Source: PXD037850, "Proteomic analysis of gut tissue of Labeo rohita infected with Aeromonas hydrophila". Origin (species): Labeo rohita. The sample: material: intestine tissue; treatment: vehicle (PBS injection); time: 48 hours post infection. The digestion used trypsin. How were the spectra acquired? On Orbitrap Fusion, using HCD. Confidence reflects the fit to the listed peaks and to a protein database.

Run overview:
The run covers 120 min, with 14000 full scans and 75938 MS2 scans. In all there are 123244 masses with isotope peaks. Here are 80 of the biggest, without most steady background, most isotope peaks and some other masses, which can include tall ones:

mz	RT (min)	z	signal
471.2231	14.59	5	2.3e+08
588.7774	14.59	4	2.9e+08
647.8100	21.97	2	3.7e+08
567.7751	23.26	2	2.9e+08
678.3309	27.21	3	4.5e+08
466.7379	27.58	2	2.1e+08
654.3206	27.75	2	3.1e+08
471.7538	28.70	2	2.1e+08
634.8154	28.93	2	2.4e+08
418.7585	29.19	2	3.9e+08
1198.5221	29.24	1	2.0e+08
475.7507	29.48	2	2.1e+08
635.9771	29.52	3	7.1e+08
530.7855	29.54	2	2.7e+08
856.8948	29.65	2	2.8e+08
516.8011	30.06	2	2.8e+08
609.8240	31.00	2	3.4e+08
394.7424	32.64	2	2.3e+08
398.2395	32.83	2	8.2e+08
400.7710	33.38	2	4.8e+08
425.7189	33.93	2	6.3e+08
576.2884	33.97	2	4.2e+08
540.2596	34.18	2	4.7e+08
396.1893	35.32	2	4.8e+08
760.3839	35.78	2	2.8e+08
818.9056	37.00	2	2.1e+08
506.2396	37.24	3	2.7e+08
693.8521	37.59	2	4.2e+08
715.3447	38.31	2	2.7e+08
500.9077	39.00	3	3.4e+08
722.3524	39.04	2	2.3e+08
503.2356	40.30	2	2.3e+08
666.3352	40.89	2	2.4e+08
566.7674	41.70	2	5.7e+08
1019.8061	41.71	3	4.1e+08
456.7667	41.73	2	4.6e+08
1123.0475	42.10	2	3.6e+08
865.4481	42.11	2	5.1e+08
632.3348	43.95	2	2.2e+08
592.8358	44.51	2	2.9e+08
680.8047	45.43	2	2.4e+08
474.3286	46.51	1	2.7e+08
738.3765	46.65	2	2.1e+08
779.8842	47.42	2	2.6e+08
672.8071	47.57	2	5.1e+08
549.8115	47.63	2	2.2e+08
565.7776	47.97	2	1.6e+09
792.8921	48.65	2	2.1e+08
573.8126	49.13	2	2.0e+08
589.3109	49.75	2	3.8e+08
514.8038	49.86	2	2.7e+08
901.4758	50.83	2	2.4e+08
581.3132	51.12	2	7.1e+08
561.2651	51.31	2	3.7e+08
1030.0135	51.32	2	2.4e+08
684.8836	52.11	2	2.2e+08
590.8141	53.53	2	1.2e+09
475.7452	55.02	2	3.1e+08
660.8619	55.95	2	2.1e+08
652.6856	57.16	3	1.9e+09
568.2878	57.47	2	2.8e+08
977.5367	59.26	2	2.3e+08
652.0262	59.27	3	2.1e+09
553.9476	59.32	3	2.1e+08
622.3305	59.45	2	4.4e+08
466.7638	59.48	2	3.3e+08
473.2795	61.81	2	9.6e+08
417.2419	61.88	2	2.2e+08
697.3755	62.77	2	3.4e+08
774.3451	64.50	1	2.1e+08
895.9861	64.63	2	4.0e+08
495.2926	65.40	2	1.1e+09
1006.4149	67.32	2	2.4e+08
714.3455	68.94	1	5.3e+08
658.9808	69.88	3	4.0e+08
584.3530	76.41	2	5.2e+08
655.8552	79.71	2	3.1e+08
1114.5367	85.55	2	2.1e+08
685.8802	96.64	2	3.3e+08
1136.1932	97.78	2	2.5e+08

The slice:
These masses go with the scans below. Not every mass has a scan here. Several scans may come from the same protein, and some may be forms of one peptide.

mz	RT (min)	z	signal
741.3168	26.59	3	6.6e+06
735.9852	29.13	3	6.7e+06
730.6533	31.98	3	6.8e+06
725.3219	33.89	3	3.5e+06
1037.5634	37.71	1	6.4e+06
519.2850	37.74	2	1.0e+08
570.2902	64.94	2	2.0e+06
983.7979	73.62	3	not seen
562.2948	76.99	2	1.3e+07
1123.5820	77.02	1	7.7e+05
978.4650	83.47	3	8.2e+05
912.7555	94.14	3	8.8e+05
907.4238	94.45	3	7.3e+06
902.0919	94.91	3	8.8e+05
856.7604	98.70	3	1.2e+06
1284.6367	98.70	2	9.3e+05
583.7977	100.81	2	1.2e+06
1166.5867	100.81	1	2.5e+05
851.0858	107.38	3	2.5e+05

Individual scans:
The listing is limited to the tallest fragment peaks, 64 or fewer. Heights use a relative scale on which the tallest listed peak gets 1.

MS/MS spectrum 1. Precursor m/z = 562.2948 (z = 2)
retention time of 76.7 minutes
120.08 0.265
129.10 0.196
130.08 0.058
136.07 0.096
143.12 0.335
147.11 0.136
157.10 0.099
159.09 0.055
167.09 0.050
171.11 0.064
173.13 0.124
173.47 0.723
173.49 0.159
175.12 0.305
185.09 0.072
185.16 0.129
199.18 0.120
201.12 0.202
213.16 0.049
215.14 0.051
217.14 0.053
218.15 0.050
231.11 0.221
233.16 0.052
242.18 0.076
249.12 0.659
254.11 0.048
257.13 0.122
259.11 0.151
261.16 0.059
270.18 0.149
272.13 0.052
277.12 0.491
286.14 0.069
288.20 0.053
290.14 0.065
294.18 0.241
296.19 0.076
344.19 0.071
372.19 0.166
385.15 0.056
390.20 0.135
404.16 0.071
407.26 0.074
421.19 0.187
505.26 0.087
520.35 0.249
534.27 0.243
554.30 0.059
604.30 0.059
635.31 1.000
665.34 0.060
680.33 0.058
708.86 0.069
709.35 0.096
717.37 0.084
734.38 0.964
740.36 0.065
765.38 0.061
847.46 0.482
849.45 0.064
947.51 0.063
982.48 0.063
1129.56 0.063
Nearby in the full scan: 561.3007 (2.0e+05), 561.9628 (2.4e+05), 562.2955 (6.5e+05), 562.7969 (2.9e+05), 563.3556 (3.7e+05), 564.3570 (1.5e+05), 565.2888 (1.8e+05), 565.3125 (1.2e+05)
Candidate peptides:
* EFIVTLMDR (confidence 99%)
Protein: Tryptophan 2,3-dioxygenase (TDO2, A0A498NRY6)
Fragment matches: 635.31: y_5+, 734.38: y_6+, 249.12: a_2+, 277.12: b_2+, 847.46: y_7+, 175.12: y_1+, 120.08: imm. F, 534.27: y_4+, 201.12: internal-VT, 421.19: y_3+, 372.19: b_3-H2O+, 259.11: b_2-H2O+, 390.20: b_3+, 185.16: internal-IV-CO, 173.13: internal-VT-CO, 404.16: y_3-NH3+, 290.14: y_2+, 261.16: internal-FI, 233.16: internal-FI-CO, 215.14: internal-TL, 213.16: internal-IV

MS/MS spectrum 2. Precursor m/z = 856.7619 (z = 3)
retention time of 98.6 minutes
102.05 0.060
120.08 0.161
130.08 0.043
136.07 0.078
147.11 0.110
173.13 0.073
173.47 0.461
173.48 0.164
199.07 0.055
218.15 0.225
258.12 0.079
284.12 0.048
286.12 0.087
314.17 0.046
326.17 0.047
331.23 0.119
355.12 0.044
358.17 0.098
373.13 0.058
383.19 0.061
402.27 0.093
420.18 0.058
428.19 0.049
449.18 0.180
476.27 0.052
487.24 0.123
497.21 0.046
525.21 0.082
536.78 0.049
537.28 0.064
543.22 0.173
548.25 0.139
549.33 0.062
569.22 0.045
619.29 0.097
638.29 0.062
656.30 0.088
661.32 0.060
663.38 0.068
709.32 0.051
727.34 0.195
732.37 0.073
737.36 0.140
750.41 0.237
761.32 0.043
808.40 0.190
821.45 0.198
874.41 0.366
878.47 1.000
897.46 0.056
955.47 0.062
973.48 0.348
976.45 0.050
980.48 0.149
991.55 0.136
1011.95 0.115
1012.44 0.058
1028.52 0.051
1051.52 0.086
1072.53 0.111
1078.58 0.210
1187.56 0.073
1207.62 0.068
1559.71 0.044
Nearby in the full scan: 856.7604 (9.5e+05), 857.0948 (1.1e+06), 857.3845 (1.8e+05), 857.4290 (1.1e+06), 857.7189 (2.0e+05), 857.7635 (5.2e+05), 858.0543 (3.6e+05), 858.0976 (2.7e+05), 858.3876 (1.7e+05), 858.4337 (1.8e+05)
Candidate peptides:
* C[Carbamidomethyl]GPLDIAFVVDSSESIGASNFAIAK (confidence 99%)
Protein: Tryptophan 2,3-dioxygenase (TDO2, A0A498NRY6)
Fragment matches: 878.47: y_9+, 874.41: b_8+, 973.48: b_9+, 750.41: y_7+, 218.15: y_2+, 1078.58: y_11+, 821.45: y_8+, 727.34: b_7+, 543.22: b_5+, 120.08: imm. F, 991.55: y_10+, 331.23: y_3+, 1072.53: b_10+, 147.11: y_1+, 402.27: y_4+, 656.30: b_6+, 525.21: b_5-H2O+, 1187.56: b_11+, 663.38: y_6+, 1207.62: y_12+, 549.33: y_5+, 638.29: b_6-H2O+, 955.47: b_9-H2O+, 383.19: internal-GPLD, 102.05: imm. E, 420.18: internal-ASNF, 709.32: b_7-H2O+, 428.19: b_4+, 326.17: internal-PLD, 314.17: internal-VVD, 1559.71: b_15-H2O+, 130.08: y_1-NH3+

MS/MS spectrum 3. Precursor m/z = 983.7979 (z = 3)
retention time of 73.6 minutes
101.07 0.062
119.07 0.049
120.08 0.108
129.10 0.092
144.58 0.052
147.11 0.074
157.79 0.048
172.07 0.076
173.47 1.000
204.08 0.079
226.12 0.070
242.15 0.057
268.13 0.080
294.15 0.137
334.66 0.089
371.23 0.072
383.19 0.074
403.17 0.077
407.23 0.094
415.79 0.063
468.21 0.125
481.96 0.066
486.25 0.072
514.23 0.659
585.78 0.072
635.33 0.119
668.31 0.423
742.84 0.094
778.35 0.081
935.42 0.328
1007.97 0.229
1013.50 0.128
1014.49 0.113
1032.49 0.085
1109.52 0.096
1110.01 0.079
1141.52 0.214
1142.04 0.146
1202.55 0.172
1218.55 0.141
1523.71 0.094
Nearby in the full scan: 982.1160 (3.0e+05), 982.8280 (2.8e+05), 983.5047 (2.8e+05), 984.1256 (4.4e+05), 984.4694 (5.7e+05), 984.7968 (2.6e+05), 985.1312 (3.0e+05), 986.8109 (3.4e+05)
Candidate peptides:
* GREGNPGPP[Oxidation]GPP[Oxidation]GPQGADEC[Carbamidomethyl]EILDIIM[Oxidation]K (confidence 35%)
Protein: Tryptophan 2,3-dioxygenase (TDO2, A0A498NRY6), if the peptide is right
Fragment matches: 514.23: b_5+, 668.31: b_7+, 935.42: b_10+, 1007.97: y_18++, 1141.52: y_21++, 1202.55: b_13+, 1218.55: y_23++, 294.15: y_2+, 468.21: b_10++, 635.33: y_5+, 1014.49: b_11-H2O+, 1109.52: y_21-CH4SO++, 742.84: b_16++, 407.23: y_3+, 129.10: y_1-H2O+, 334.66: b_7++, 1032.49: b_11+, 778.35: b_17++, 268.13: internal-GPP[Oxidation], 172.07: internal-GN, 147.11: y_1+, 383.19: b_8++, 226.12: internal-PQ, 101.07: imm. Q

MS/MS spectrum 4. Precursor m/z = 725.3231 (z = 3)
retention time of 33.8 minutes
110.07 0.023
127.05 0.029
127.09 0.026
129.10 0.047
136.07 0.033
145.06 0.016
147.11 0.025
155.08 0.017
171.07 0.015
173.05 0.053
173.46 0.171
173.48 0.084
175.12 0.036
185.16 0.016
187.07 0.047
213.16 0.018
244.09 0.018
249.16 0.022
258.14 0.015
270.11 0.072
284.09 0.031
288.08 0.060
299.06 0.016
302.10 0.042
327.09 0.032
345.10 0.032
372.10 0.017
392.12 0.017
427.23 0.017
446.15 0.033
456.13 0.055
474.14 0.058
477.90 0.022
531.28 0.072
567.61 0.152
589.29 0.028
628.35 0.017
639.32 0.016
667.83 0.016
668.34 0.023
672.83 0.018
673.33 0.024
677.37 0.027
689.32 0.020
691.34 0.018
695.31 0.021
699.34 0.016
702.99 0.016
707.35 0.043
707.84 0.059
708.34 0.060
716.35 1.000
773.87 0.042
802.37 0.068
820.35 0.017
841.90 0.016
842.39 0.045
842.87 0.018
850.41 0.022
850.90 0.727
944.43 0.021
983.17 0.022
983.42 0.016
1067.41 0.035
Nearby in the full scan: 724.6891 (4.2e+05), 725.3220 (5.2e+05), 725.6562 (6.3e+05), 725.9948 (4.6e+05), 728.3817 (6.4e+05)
Candidate peptides:
* GDDGEPGDPGTDNNRPGPPGPR (confidence 99%)
Protein: Tryptophan 2,3-dioxygenase (TDO2, A0A498NRY6)
Fragment matches: 716.35: y_14++, 850.90: y_17++, 270.11: internal-PGD, 531.28: y_10++, 802.37: y_16++, 288.08: b_3+, 708.34: y_14-NH3++ 13C, 707.84: y_14-NH3++, 474.14: b_5+, 456.13: b_5-H2O+, 173.05: b_2+, 187.07: internal-GE, 842.39: y_17-NH3++, 707.35: y_14-H2O++, 773.87: y_15++, 302.10: internal-DGE, 175.12: y_1+, 446.15: a_5+, 345.10: b_4+, 327.09: b_4-H2O+, 284.09: internal-DGE-H2O, 677.37: y_7+, 127.09: internal-PG-CO, 155.08: internal-PG, 841.90: y_17-H2O++, 639.32: y_12++, 145.06: a_2+, 667.83: y_13++

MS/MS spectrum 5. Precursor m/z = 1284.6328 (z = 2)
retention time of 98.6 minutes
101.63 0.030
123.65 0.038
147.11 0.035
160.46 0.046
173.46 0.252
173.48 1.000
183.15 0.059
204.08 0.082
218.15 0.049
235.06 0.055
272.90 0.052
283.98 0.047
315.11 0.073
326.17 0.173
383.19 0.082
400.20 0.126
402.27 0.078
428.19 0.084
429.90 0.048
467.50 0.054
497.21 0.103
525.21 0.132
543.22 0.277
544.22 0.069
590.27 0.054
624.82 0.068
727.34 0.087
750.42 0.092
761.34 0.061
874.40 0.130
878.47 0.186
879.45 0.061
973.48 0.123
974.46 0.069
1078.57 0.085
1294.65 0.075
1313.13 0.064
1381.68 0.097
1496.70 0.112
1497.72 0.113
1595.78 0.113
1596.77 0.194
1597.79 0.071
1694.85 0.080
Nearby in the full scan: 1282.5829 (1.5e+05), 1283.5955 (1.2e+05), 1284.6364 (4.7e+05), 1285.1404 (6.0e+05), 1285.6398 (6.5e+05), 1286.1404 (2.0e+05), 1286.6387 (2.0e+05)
The same neutral mass as scan 2, in a different charge state and at about the same time. The peaks in common include scan 2's b_8+, b_9+, y_1+, y_2+, y_4+, y_7+, y_9+ and y_11+.
Candidate peptides:
* C[Carbamidomethyl]GPLDIAFVVDSSESIGASNFAIAK (confidence 99%)
Protein: Tryptophan 2,3-dioxygenase (TDO2, A0A498NRY6)
Fragment matches: 543.22: b_5+, 878.47: y_9+, 326.17: internal-PLD, 525.21: b_5-H2O+, 874.40: b_8+, 400.20: a_4+, 973.48: b_9+, 1595.78: y_16+, 1496.70: y_15+, 1381.68: y_14+, 750.42: y_7+, 727.34: b_7+, 1078.57: y_11+, 428.19: b_4+, 383.19: internal-GPLD, 1694.85: y_17+, 402.27: y_4+, 1294.65: y_13+, 315.11: b_3+, 218.15: y_2+, 147.11: y_1+

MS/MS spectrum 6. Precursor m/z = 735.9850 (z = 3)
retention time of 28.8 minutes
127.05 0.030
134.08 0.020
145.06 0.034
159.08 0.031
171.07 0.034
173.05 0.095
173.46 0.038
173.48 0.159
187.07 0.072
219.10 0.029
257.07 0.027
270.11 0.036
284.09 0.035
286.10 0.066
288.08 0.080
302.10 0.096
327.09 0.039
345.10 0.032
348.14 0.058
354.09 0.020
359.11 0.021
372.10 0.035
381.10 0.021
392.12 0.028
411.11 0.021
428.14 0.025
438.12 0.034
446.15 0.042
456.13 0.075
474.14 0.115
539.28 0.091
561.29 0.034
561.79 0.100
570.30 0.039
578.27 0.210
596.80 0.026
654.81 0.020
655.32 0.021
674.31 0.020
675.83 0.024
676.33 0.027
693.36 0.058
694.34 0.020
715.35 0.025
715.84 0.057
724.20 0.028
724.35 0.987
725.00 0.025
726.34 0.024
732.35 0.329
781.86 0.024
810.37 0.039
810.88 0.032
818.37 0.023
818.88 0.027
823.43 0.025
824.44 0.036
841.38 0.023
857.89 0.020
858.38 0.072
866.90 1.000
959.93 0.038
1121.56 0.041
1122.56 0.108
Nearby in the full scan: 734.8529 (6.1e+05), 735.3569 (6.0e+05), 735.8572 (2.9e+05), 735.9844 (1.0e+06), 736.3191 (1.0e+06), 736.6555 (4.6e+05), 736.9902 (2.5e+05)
Candidate peptides:
* GDDGEP[Oxidation]GDPGTDNNRP[Oxidation]GPPGPR (confidence 40%)
* GDDGEP[Oxidation]GDPGTDNNRPGPP[Oxidation]GPR (confidence 25%)
Positional isomers that this scan does not fully resolve.
Protein: Tryptophan 2,3-dioxygenase (TDO2, A0A498NRY6), if the peptide is right
Fragment matches (best match): 866.90: y_17++, 724.35: y_14++, 474.14: b_5+, 302.10: internal-DGE, 173.05: b_2+, 539.28: y_10++, 288.08: b_3+, 456.13: b_5-H2O+, 858.38: y_17-NH3++, 187.07: internal-GE, 286.10: internal-P[Oxidation]GD, 693.36: y_7+, 715.84: y_14-NH3++, 446.15: a_5+, 327.09: b_4-H2O+, 810.37: y_16++, 959.93: y_19++, 270.11: internal-GDP, 284.09: internal-DGE-H2O, 145.06: a_2+, 171.07: internal-P[Oxidation]G, 345.10: b_4+, 159.08: internal-GT, 676.33: y_7-NH3+, 715.35: y_14-H2O++, 675.83: y_13++, 781.86: y_15++, 857.89: y_17-H2O++

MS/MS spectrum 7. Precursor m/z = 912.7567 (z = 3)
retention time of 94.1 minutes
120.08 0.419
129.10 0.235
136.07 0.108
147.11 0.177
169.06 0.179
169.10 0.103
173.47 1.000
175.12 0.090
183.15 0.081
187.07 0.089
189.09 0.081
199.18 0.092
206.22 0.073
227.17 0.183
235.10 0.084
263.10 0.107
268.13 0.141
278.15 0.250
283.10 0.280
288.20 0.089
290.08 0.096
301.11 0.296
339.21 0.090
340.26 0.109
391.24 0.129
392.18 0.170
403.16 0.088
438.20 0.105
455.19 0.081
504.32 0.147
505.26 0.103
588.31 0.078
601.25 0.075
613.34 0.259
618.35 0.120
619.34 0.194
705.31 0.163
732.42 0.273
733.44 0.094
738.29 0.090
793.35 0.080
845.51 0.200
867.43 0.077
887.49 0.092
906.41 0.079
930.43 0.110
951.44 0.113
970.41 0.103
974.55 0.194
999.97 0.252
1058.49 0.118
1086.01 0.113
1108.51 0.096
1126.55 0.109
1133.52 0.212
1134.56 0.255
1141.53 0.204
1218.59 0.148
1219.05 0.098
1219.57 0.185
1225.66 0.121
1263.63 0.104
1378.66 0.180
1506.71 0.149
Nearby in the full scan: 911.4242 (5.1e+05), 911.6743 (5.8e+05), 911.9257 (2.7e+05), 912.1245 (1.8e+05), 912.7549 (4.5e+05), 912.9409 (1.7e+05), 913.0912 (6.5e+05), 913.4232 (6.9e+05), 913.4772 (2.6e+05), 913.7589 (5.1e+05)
Candidate peptides:
* EGNP[Oxidation]GPP[Oxidation]GPP[Oxidation]GPQGADEC[Carbamidomethyl]EILDIIMK (confidence 35%)
* EGNPGP[Oxidation]P[Oxidation]GPP[Oxidation]GPQGADEC[Carbamidomethyl]EILDIIMK (confidence 30%)
Positional isomers that this scan does not fully resolve.
Protein: Tryptophan 2,3-dioxygenase (TDO2, A0A498NRY6), if the peptide is right
Fragment matches (best match): 301.11: b_3+, 283.10: b_3-H2O+, 732.42: y_6+, 1134.56: y_9+, 999.97: y_18++, 278.15: y_2+, 129.10: y_1-H2O+, 1133.52: y_21++, 845.51: y_7+, 619.34: y_5+, 974.55: y_8+, 1378.66: y_11+, 169.06: b_2-H2O+, 147.11: y_1+, 1506.71: y_13+, 504.32: y_4+, 268.13: internal-P[Oxidation]GP, 391.24: y_3+, 951.44: y_17++, 438.20: internal-P[Oxidation]GPP[Oxidation]G, 1263.63: y_10+, 738.29: b_8+, 187.07: b_2+, 403.16: internal-C[Carbamidomethyl]EI

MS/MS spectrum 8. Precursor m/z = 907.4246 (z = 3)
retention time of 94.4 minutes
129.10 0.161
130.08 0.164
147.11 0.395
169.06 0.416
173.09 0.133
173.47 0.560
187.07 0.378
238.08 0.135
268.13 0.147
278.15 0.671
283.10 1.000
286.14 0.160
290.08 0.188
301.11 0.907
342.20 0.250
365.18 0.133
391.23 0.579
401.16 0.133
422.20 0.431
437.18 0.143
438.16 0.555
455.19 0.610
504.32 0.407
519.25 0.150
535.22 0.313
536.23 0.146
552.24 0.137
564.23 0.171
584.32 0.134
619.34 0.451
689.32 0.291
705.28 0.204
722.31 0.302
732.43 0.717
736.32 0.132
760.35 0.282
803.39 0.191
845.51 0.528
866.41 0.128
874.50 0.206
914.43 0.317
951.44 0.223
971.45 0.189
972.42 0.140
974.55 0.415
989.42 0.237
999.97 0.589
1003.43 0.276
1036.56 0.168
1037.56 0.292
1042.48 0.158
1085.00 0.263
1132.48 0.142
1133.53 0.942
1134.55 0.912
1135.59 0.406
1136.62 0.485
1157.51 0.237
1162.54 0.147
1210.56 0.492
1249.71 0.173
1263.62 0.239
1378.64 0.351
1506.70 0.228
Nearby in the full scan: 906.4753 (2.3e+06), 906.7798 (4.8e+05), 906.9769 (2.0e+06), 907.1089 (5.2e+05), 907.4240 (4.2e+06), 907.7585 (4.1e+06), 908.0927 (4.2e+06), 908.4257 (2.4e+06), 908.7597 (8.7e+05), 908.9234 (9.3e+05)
Candidate peptides:
* EGNPGPP[Oxidation]GPP[Oxidation]GPQGADEC[Carbamidomethyl]EILDIIMK (confidence 70%)
Protein: Tryptophan 2,3-dioxygenase (TDO2, A0A498NRY6), if the peptide is right
Fragment matches: 283.10: b_3-H2O+, 1133.53: y_21++, 301.11: b_3+, 732.43: y_6+, 278.15: y_2+, 455.19: b_5+, 999.97: y_18++, 391.23: y_3+, 438.16: b_5-NH3+, 845.51: y_7+, 1210.56: y_23++, 619.34: y_5+, 422.20: internal-PGPP[Oxidation]G, 169.06: b_2-H2O+, 974.55: y_8+, 504.32: y_4+, 147.11: y_1+, 187.07: b_2+, 1378.64: y_11+, 722.31: b_8+, 1085.00: y_20++, 342.20: internal-ILD, 1263.62: y_10+, 989.42: b_11+, 1506.70: y_13+, 951.44: y_17++, 705.28: b_8-NH3+, 290.08: internal-EC[Carbamidomethyl], 130.08: y_1-NH3+, 129.10: y_1-H2O+, 519.25: internal-PGPP[Oxidation]GP, 268.13: internal-GPP[Oxidation], 437.18: b_5-H2O+, 552.24: b_6+, 365.18: internal-PGPP[Oxidation], 866.41: y_15++

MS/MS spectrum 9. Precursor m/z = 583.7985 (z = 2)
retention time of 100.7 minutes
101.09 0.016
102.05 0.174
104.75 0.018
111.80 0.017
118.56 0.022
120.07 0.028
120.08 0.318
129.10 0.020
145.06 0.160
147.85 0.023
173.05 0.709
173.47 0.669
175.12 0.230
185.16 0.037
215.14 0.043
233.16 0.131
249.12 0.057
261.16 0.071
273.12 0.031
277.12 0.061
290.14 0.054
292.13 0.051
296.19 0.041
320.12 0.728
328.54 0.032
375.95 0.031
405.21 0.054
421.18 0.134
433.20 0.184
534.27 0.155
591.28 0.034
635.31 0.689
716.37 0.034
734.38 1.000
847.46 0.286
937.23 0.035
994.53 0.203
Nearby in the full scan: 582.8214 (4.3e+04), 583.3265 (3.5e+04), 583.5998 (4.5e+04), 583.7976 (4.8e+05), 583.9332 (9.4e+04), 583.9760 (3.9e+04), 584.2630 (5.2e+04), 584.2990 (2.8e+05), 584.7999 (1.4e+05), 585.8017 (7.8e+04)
Compared with scan 1, the neutral mass is about 43.01 Da heavier. Shared peaks include that scan's y_1+, y_2+, y_3+, y_4+, y_5+, y_6+ and y_7+. Shifted by that mass: that scan's b_2+ to 320.12, b_3+ to 433.20.
Candidate peptides:
* [Carbamyl]-EFIVTLMDR (confidence 90%)
Protein: Tryptophan 2,3-dioxygenase (TDO2, A0A498NRY6)
Fragment matches: 734.38: y_6+, 320.12: b_2+, 173.05: b_1+, 635.31: y_5+, 120.08: imm. F, 847.46: y_7+, 175.12: y_1+, 994.53: y_8+, 433.20: b_3+, 102.05: imm. E, 145.06: a_1+, 534.27: y_4+, 421.18: y_3+, 233.16: internal-FI-CO, 261.16: internal-FI, 290.14: y_2+, 405.21: a_3+, 292.13: a_2+, 215.14: internal-TL, 716.37: y_6-H2O+, 273.12: y_2-NH3+

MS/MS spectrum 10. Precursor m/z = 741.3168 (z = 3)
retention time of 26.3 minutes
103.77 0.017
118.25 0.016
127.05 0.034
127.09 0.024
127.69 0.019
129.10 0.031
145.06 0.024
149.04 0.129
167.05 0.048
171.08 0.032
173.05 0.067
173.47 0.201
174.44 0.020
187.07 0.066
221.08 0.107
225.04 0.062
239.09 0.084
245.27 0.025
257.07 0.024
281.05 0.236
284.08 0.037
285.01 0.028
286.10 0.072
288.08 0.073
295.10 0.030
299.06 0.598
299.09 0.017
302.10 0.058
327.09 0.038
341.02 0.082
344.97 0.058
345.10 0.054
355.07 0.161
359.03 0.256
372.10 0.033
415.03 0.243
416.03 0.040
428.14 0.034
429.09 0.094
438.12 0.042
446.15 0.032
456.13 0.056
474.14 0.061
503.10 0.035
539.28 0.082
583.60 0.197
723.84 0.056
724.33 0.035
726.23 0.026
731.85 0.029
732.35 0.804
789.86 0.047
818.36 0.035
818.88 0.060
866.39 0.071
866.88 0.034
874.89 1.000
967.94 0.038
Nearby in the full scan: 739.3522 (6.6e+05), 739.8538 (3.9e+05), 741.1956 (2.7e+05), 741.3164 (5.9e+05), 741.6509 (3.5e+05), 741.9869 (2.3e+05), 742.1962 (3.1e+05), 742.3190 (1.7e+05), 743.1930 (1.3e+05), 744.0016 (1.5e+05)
Candidate peptides:
* GDDGEP[Oxidation]GDP[Oxidation]GTDNNRP[Oxidation]GPPGPR (confidence 20%)
* GDDGEP[Oxidation]GDP[Oxidation]GTDNNRPGPP[Oxidation]GPR (confidence 20%)
Positional isomers that this scan does not fully resolve.
Protein: Tryptophan 2,3-dioxygenase (TDO2, A0A498NRY6), if the peptide is right
Fragment matches (best match): 874.89: y_17++, 732.35: y_14++, 539.28: y_10++, 288.08: b_3+, 286.10: internal-P[Oxidation]GD, 866.39: y_17-NH3++, 173.05: b_2+, 187.07: internal-GE, 474.14: b_5+, 302.10: internal-DGE, 456.13: b_5-H2O+, 723.84: y_14-NH3++, 345.10: b_4+, 789.86: y_15++, 967.94: y_19++, 327.09: b_4-H2O+, 284.08: internal-DGE-H2O, 818.36: y_16++, 446.15: a_5+, 171.08: internal-P[Oxidation]G, 145.06: a_2+

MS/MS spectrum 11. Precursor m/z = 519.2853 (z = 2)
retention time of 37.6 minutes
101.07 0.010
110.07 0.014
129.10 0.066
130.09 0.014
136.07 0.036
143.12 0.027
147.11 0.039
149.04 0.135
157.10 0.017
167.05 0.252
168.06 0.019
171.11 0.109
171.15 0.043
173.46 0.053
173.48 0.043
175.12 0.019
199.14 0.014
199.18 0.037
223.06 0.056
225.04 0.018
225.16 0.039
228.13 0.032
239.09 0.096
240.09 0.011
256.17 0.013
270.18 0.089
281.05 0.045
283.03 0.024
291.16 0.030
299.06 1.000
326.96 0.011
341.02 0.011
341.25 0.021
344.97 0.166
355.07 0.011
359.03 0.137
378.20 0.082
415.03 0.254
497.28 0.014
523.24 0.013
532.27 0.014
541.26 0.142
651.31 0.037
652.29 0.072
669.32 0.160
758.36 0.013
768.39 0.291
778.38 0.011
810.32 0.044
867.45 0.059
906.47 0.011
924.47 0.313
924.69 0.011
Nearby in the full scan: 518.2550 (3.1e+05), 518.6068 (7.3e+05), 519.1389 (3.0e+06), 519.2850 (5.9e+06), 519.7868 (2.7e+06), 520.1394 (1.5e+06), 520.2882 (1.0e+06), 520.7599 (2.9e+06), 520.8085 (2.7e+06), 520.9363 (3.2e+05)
Candidate peptides:
* IGVVQYSGSK (confidence 99%)
Protein: Tryptophan 2,3-dioxygenase (TDO2, A0A498NRY6)
Fragment matches: 924.47: y_9+, 768.39: y_7+, 669.32: y_6+, 541.26: y_5+, 171.11: b_2+, 270.18: b_3+, 378.20: y_4+, 652.29: y_6-NH3+, 129.10: y_1-H2O+, 867.45: y_8+, 147.11: y_1+, 651.31: y_6-H2O+, 136.07: imm. Y, 291.16: y_3+, 143.12: a_2+, 130.09: y_1-NH3+, 256.17: internal-GVV, 906.47: y_9-H2O+, 101.07: imm. Q

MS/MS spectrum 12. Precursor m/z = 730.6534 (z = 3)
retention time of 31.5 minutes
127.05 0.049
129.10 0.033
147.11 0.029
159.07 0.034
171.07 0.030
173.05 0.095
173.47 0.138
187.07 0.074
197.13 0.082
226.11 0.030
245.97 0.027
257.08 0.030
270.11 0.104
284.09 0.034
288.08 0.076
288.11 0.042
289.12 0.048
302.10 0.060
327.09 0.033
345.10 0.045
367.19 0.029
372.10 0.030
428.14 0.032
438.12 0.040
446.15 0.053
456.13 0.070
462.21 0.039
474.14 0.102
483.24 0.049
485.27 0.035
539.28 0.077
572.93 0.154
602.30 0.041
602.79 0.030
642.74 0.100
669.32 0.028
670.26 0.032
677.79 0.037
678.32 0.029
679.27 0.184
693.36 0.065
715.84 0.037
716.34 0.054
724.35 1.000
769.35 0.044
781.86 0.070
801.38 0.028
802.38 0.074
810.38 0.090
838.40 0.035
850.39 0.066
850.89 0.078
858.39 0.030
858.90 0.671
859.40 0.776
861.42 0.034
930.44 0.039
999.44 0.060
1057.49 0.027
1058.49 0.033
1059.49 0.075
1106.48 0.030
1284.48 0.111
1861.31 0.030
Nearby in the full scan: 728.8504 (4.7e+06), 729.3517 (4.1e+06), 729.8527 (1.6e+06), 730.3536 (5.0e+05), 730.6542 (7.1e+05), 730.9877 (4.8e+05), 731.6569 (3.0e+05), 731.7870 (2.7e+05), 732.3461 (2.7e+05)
Candidate peptides:
* GDDGEPGDPGTDNNRP[Oxidation]GPPGPR (confidence 20%)
* GDDGEPGDPGTDNNRPGPP[Oxidation]GPR (confidence 20%)
Positional isomers that this scan does not fully resolve.
Protein: Tryptophan 2,3-dioxygenase (TDO2, A0A498NRY6), if the peptide is right
Fragment matches (best match): 724.35: y_14++, 859.40: y_17++ 13C, 858.90: y_17++, 270.11: internal-PGD, 474.14: b_5+, 173.05: b_2+, 810.38: y_16++, 850.89: y_17-NH3++ 13C, 539.28: y_10++, 288.08: b_3+, 187.07: internal-GE, 781.86: y_15++, 456.13: b_5-H2O+, 850.39: y_17-NH3++, 693.36: y_7+, 302.10: internal-DGE, 716.34: y_14-NH3++ 13C, 446.15: a_5+, 345.10: b_4+, 715.84: y_14-NH3++, 284.09: internal-DGE-H2O, 159.07: internal-GT, 327.09: b_4-H2O+, 171.07: internal-P[Oxidation]G

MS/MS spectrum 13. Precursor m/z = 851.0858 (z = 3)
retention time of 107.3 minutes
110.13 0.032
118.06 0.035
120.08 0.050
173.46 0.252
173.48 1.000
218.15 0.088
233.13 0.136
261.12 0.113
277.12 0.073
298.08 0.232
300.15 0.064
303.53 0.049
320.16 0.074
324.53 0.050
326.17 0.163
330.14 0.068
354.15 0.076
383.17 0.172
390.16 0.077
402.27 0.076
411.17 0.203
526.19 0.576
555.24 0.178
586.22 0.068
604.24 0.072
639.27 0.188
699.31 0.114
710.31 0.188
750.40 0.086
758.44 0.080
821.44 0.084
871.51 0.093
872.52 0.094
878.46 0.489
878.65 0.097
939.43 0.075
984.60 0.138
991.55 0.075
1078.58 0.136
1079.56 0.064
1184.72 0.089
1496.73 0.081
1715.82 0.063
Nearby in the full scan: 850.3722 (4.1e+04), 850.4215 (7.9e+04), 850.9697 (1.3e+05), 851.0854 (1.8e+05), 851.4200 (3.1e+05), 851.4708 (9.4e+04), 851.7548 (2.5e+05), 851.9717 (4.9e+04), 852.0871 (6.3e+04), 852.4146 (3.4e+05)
Compared with scan 5, this peptide measures about 17.02 Da lighter. The peaks in common include that scan's y_2+, y_4+, y_7+, y_9+, y_11+ and y_15+. Moved by the same mass: scan 5's b_4+ to 411.17, b_5+ to 526.19, b_7+ to 710.31.
Candidate peptides:
* C[Pyro-carbamidomethyl]GPLDIAFVVDSSESIGASNFAIAK (confidence 70%)
Protein: Tryptophan 2,3-dioxygenase (TDO2, A0A498NRY6), if the peptide is right
Fragment matches: 526.19: b_5+, 878.46: y_9+, 298.08: b_3+, 411.17: b_4+, 710.31: b_7+, 639.27: b_6+, 383.17: a_4+, 326.17: internal-PLD, 1078.58: y_11+, 218.15: y_2+, 750.40: y_7+, 821.44: y_8+, 1496.73: y_15+, 402.27: y_4+, 991.55: y_10+, 300.15: internal-DIA, 120.08: imm. F

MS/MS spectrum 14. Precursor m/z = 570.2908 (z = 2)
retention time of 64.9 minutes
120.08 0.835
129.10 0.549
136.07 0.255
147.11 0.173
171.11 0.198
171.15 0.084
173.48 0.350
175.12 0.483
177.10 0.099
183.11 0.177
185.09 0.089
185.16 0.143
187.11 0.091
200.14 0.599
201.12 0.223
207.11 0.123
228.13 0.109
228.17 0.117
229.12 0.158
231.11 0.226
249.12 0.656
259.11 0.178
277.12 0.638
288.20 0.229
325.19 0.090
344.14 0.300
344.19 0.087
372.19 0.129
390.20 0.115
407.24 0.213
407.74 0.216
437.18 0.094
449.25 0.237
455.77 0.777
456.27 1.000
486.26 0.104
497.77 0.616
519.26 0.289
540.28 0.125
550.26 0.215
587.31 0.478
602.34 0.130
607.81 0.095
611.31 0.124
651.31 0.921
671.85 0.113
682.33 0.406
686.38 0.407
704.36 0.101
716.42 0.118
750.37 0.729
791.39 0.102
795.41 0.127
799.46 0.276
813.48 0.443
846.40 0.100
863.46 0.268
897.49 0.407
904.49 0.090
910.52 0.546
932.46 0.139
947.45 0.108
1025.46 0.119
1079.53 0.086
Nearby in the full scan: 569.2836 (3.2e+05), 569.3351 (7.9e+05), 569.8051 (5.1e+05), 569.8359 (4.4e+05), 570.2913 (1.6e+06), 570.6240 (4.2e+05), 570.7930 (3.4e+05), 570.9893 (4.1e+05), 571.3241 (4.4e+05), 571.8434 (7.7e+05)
Relative to scan 1, this peptide measures about 15.99 Da heavier. Recurring here: that scan's b_2+, b_3+ and y_1+. Shifted by that mass: scan 1's y_3+ to 437.18, y_4+ to 550.26, y_5+ to 651.31, y_6+ to 750.37, y_7+ to 863.46.
Candidate peptides:
* EFIVTLM[Oxidation]DR (confidence 99%)
Protein: Tryptophan 2,3-dioxygenase (TDO2, A0A498NRY6)
Fragment matches: 651.31: y_5+, 120.08: imm. F, 750.37: y_6+, 249.12: a_2+, 277.12: b_2+, 175.12: y_1+, 587.31: y_5-CH4SO+, 686.38: y_6-CH4SO+, 799.46: y_7-CH4SO+, 863.46: y_7+, 550.26: y_4+, 259.11: b_2-H2O+, 372.19: b_3-H2O+, 390.20: b_3+, 947.45: b_8-H2O+, 486.26: y_4-CH4SO+, 437.18: y_3+
Probably mixed in: LDDLYGTWR, 2+, precursor 569.78. Ions: 229.12: b_2+, 344.14: b_3+, 519.26: y_4+, 682.33: y_5+, 795.41: y_6+, 1025.46: y_8+

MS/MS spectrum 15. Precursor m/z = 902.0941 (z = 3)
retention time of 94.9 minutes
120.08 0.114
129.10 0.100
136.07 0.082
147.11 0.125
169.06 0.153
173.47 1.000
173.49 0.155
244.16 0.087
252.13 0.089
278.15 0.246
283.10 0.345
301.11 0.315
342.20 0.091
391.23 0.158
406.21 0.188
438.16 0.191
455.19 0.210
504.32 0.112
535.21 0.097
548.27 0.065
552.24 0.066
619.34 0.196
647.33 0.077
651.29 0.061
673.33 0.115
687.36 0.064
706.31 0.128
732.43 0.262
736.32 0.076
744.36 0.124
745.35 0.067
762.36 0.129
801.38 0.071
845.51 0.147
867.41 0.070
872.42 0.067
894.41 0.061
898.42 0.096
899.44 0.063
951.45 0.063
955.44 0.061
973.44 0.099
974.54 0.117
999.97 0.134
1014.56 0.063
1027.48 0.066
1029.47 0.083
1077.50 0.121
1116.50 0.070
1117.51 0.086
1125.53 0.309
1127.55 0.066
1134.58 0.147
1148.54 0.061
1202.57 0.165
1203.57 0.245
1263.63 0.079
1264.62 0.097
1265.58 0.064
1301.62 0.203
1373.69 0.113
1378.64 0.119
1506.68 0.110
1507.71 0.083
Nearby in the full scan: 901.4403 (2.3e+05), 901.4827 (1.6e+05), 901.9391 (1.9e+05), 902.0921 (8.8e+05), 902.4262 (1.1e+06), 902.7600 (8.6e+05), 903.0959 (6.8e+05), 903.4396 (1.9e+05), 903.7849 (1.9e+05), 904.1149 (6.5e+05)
Candidate peptides:
* EGNPGPPGPP[Oxidation]GPQGADEC[Carbamidomethyl]EILDIIMK (confidence 90%)
Protein: Tryptophan 2,3-dioxygenase (TDO2, A0A498NRY6)
Fragment matches: 283.10: b_3-H2O+, 301.11: b_3+, 1125.53: y_21++, 732.43: y_6+, 278.15: y_2+, 455.19: b_5+, 619.34: y_5+, 438.16: b_5-NH3+, 406.21: internal-PGPPG, 1202.57: y_23++, 391.23: y_3+, 169.06: b_2-H2O+, 845.51: y_7+, 1134.58: y_9+, 999.97: y_18++, 706.31: b_8+, 147.11: y_1+, 1378.64: y_11+, 974.54: y_8+, 504.32: y_4+, 129.10: y_1-H2O+, 973.44: b_11+, 535.21: b_6-NH3+, 342.20: internal-ILD, 252.13: internal-PGP, 1263.63: y_10+, 745.35: y_13-NH3++, 552.24: b_6+, 951.45: y_17++

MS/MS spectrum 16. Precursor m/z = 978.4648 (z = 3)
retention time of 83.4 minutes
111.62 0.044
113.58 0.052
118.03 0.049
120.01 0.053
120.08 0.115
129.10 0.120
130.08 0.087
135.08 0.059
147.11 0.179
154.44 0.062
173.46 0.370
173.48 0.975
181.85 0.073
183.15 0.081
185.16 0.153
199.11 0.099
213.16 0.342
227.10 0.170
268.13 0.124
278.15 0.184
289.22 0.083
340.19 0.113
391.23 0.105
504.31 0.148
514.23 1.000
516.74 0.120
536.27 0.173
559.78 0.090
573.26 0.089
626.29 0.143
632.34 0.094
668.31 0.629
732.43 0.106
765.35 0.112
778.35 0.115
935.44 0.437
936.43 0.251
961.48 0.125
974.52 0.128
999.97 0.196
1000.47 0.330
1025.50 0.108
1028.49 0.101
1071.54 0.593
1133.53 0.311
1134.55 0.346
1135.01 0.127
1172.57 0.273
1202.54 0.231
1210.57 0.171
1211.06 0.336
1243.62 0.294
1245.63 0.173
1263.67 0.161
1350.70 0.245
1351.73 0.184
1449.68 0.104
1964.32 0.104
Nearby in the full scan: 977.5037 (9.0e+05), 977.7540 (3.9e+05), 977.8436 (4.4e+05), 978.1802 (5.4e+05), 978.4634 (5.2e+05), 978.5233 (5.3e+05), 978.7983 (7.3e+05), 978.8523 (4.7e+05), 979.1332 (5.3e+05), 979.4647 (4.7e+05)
Compared with scan 15, this peptide measures about 229.11 Da heavier. Shared peaks include that scan's y_1+, y_2+, y_3+, y_4+, y_6+ and y_18++. Shifted by that mass: scan 15's b_8+ to 935.44 (b_10+ here), b_11+ to 1202.54 (b_13+ here).
Candidate peptides:
* GREGNPGPP[Oxidation]GPP[Oxidation]GPQGADEC[Carbamidomethyl]EILDIIMK (confidence 70%)
Protein: Tryptophan 2,3-dioxygenase (TDO2, A0A498NRY6), if the peptide is right
Fragment matches: 514.23: b_5+, 668.31: b_7+, 935.44: b_10+, 1211.06: y_23++ 13C, 1000.47: y_18++ 13C, 1133.53: y_21++, 1202.54: b_13+, 999.97: y_18++, 278.15: y_2+, 147.11: y_1+, 1245.63: y_10-H2O+, 1210.57: y_23++, 504.31: y_4+, 268.13: internal-GPP[Oxidation], 516.74: b_11++, 129.10: y_1-H2O+, 778.35: b_17++, 765.35: b_8+, 732.43: y_6+, 391.23: y_3+, 1449.68: y_12+, 1028.49: y_19++, 573.26: b_12++, 130.08: y_1-NH3+

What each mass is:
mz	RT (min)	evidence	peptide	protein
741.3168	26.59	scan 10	GDDGEP[Oxidation]GDP[Oxidation]GTDNNRP[Oxidation]GPPGPR (only a guess)	TDO2, if the peptide is right
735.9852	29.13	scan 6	GDDGEP[Oxidation]GDPGTDNNRP[Oxidation]GPPGPR (only a guess)	TDO2, if the peptide is right
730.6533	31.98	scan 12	GDDGEPGDPGTDNNRP[Oxidation]GPPGPR (only a guess)	TDO2, if the peptide is right
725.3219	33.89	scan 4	GDDGEPGDPGTDNNRPGPPGPR	TDO2
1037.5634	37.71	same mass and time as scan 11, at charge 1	IGVVQYSGSK	TDO2
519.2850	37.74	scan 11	IGVVQYSGSK	TDO2
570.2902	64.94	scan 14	EFIVTLM[Oxidation]DR	TDO2
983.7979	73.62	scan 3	GREGNPGPP[Oxidation]GPP[Oxidation]GPQGADEC[Carbamidomethyl]EILDIIM[Oxidation]K (only a guess)	TDO2, if the peptide is right
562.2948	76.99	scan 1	EFIVTLMDR	TDO2
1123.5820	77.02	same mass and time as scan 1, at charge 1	EFIVTLMDR	TDO2
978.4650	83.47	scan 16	GREGNPGPP[Oxidation]GPP[Oxidation]GPQGADEC[Carbamidomethyl]EILDIIMK (uncertain)	TDO2, if the peptide is right
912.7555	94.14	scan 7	EGNP[Oxidation]GPP[Oxidation]GPP[Oxidation]GPQGADEC[Carbamidomethyl]EILDIIMK (only a guess)	TDO2, if the peptide is right
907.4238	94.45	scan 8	EGNPGPP[Oxidation]GPP[Oxidation]GPQGADEC[Carbamidomethyl]EILDIIMK (uncertain)	TDO2, if the peptide is right
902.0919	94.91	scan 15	EGNPGPPGPP[Oxidation]GPQGADEC[Carbamidomethyl]EILDIIMK	TDO2
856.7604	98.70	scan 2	C[Carbamidomethyl]GPLDIAFVVDSSESIGASNFAIAK	TDO2
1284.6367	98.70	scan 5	C[Carbamidomethyl]GPLDIAFVVDSSESIGASNFAIAK	TDO2
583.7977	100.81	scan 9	[Carbamyl]-EFIVTLMDR	TDO2
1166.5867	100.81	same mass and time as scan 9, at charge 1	[Carbamyl]-EFIVTLMDR	TDO2
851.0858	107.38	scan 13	C[Pyro-carbamidomethyl]GPLDIAFVVDSSESIGASNFAIAK (uncertain)	TDO2, if the peptide is right

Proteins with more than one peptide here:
- Scans 1, 2, 4, 5, 9, 11, 14 and 15: 5 peptides of Tryptophan 2,3-dioxygenase (TDO2, A0A498NRY6). These scans cover residues 814-835, 844-869, 878-911 and 924-933 of its 1278 residues. Scans 3, 6, 7, 8, 10, 12, 13 and 16 may belong here too.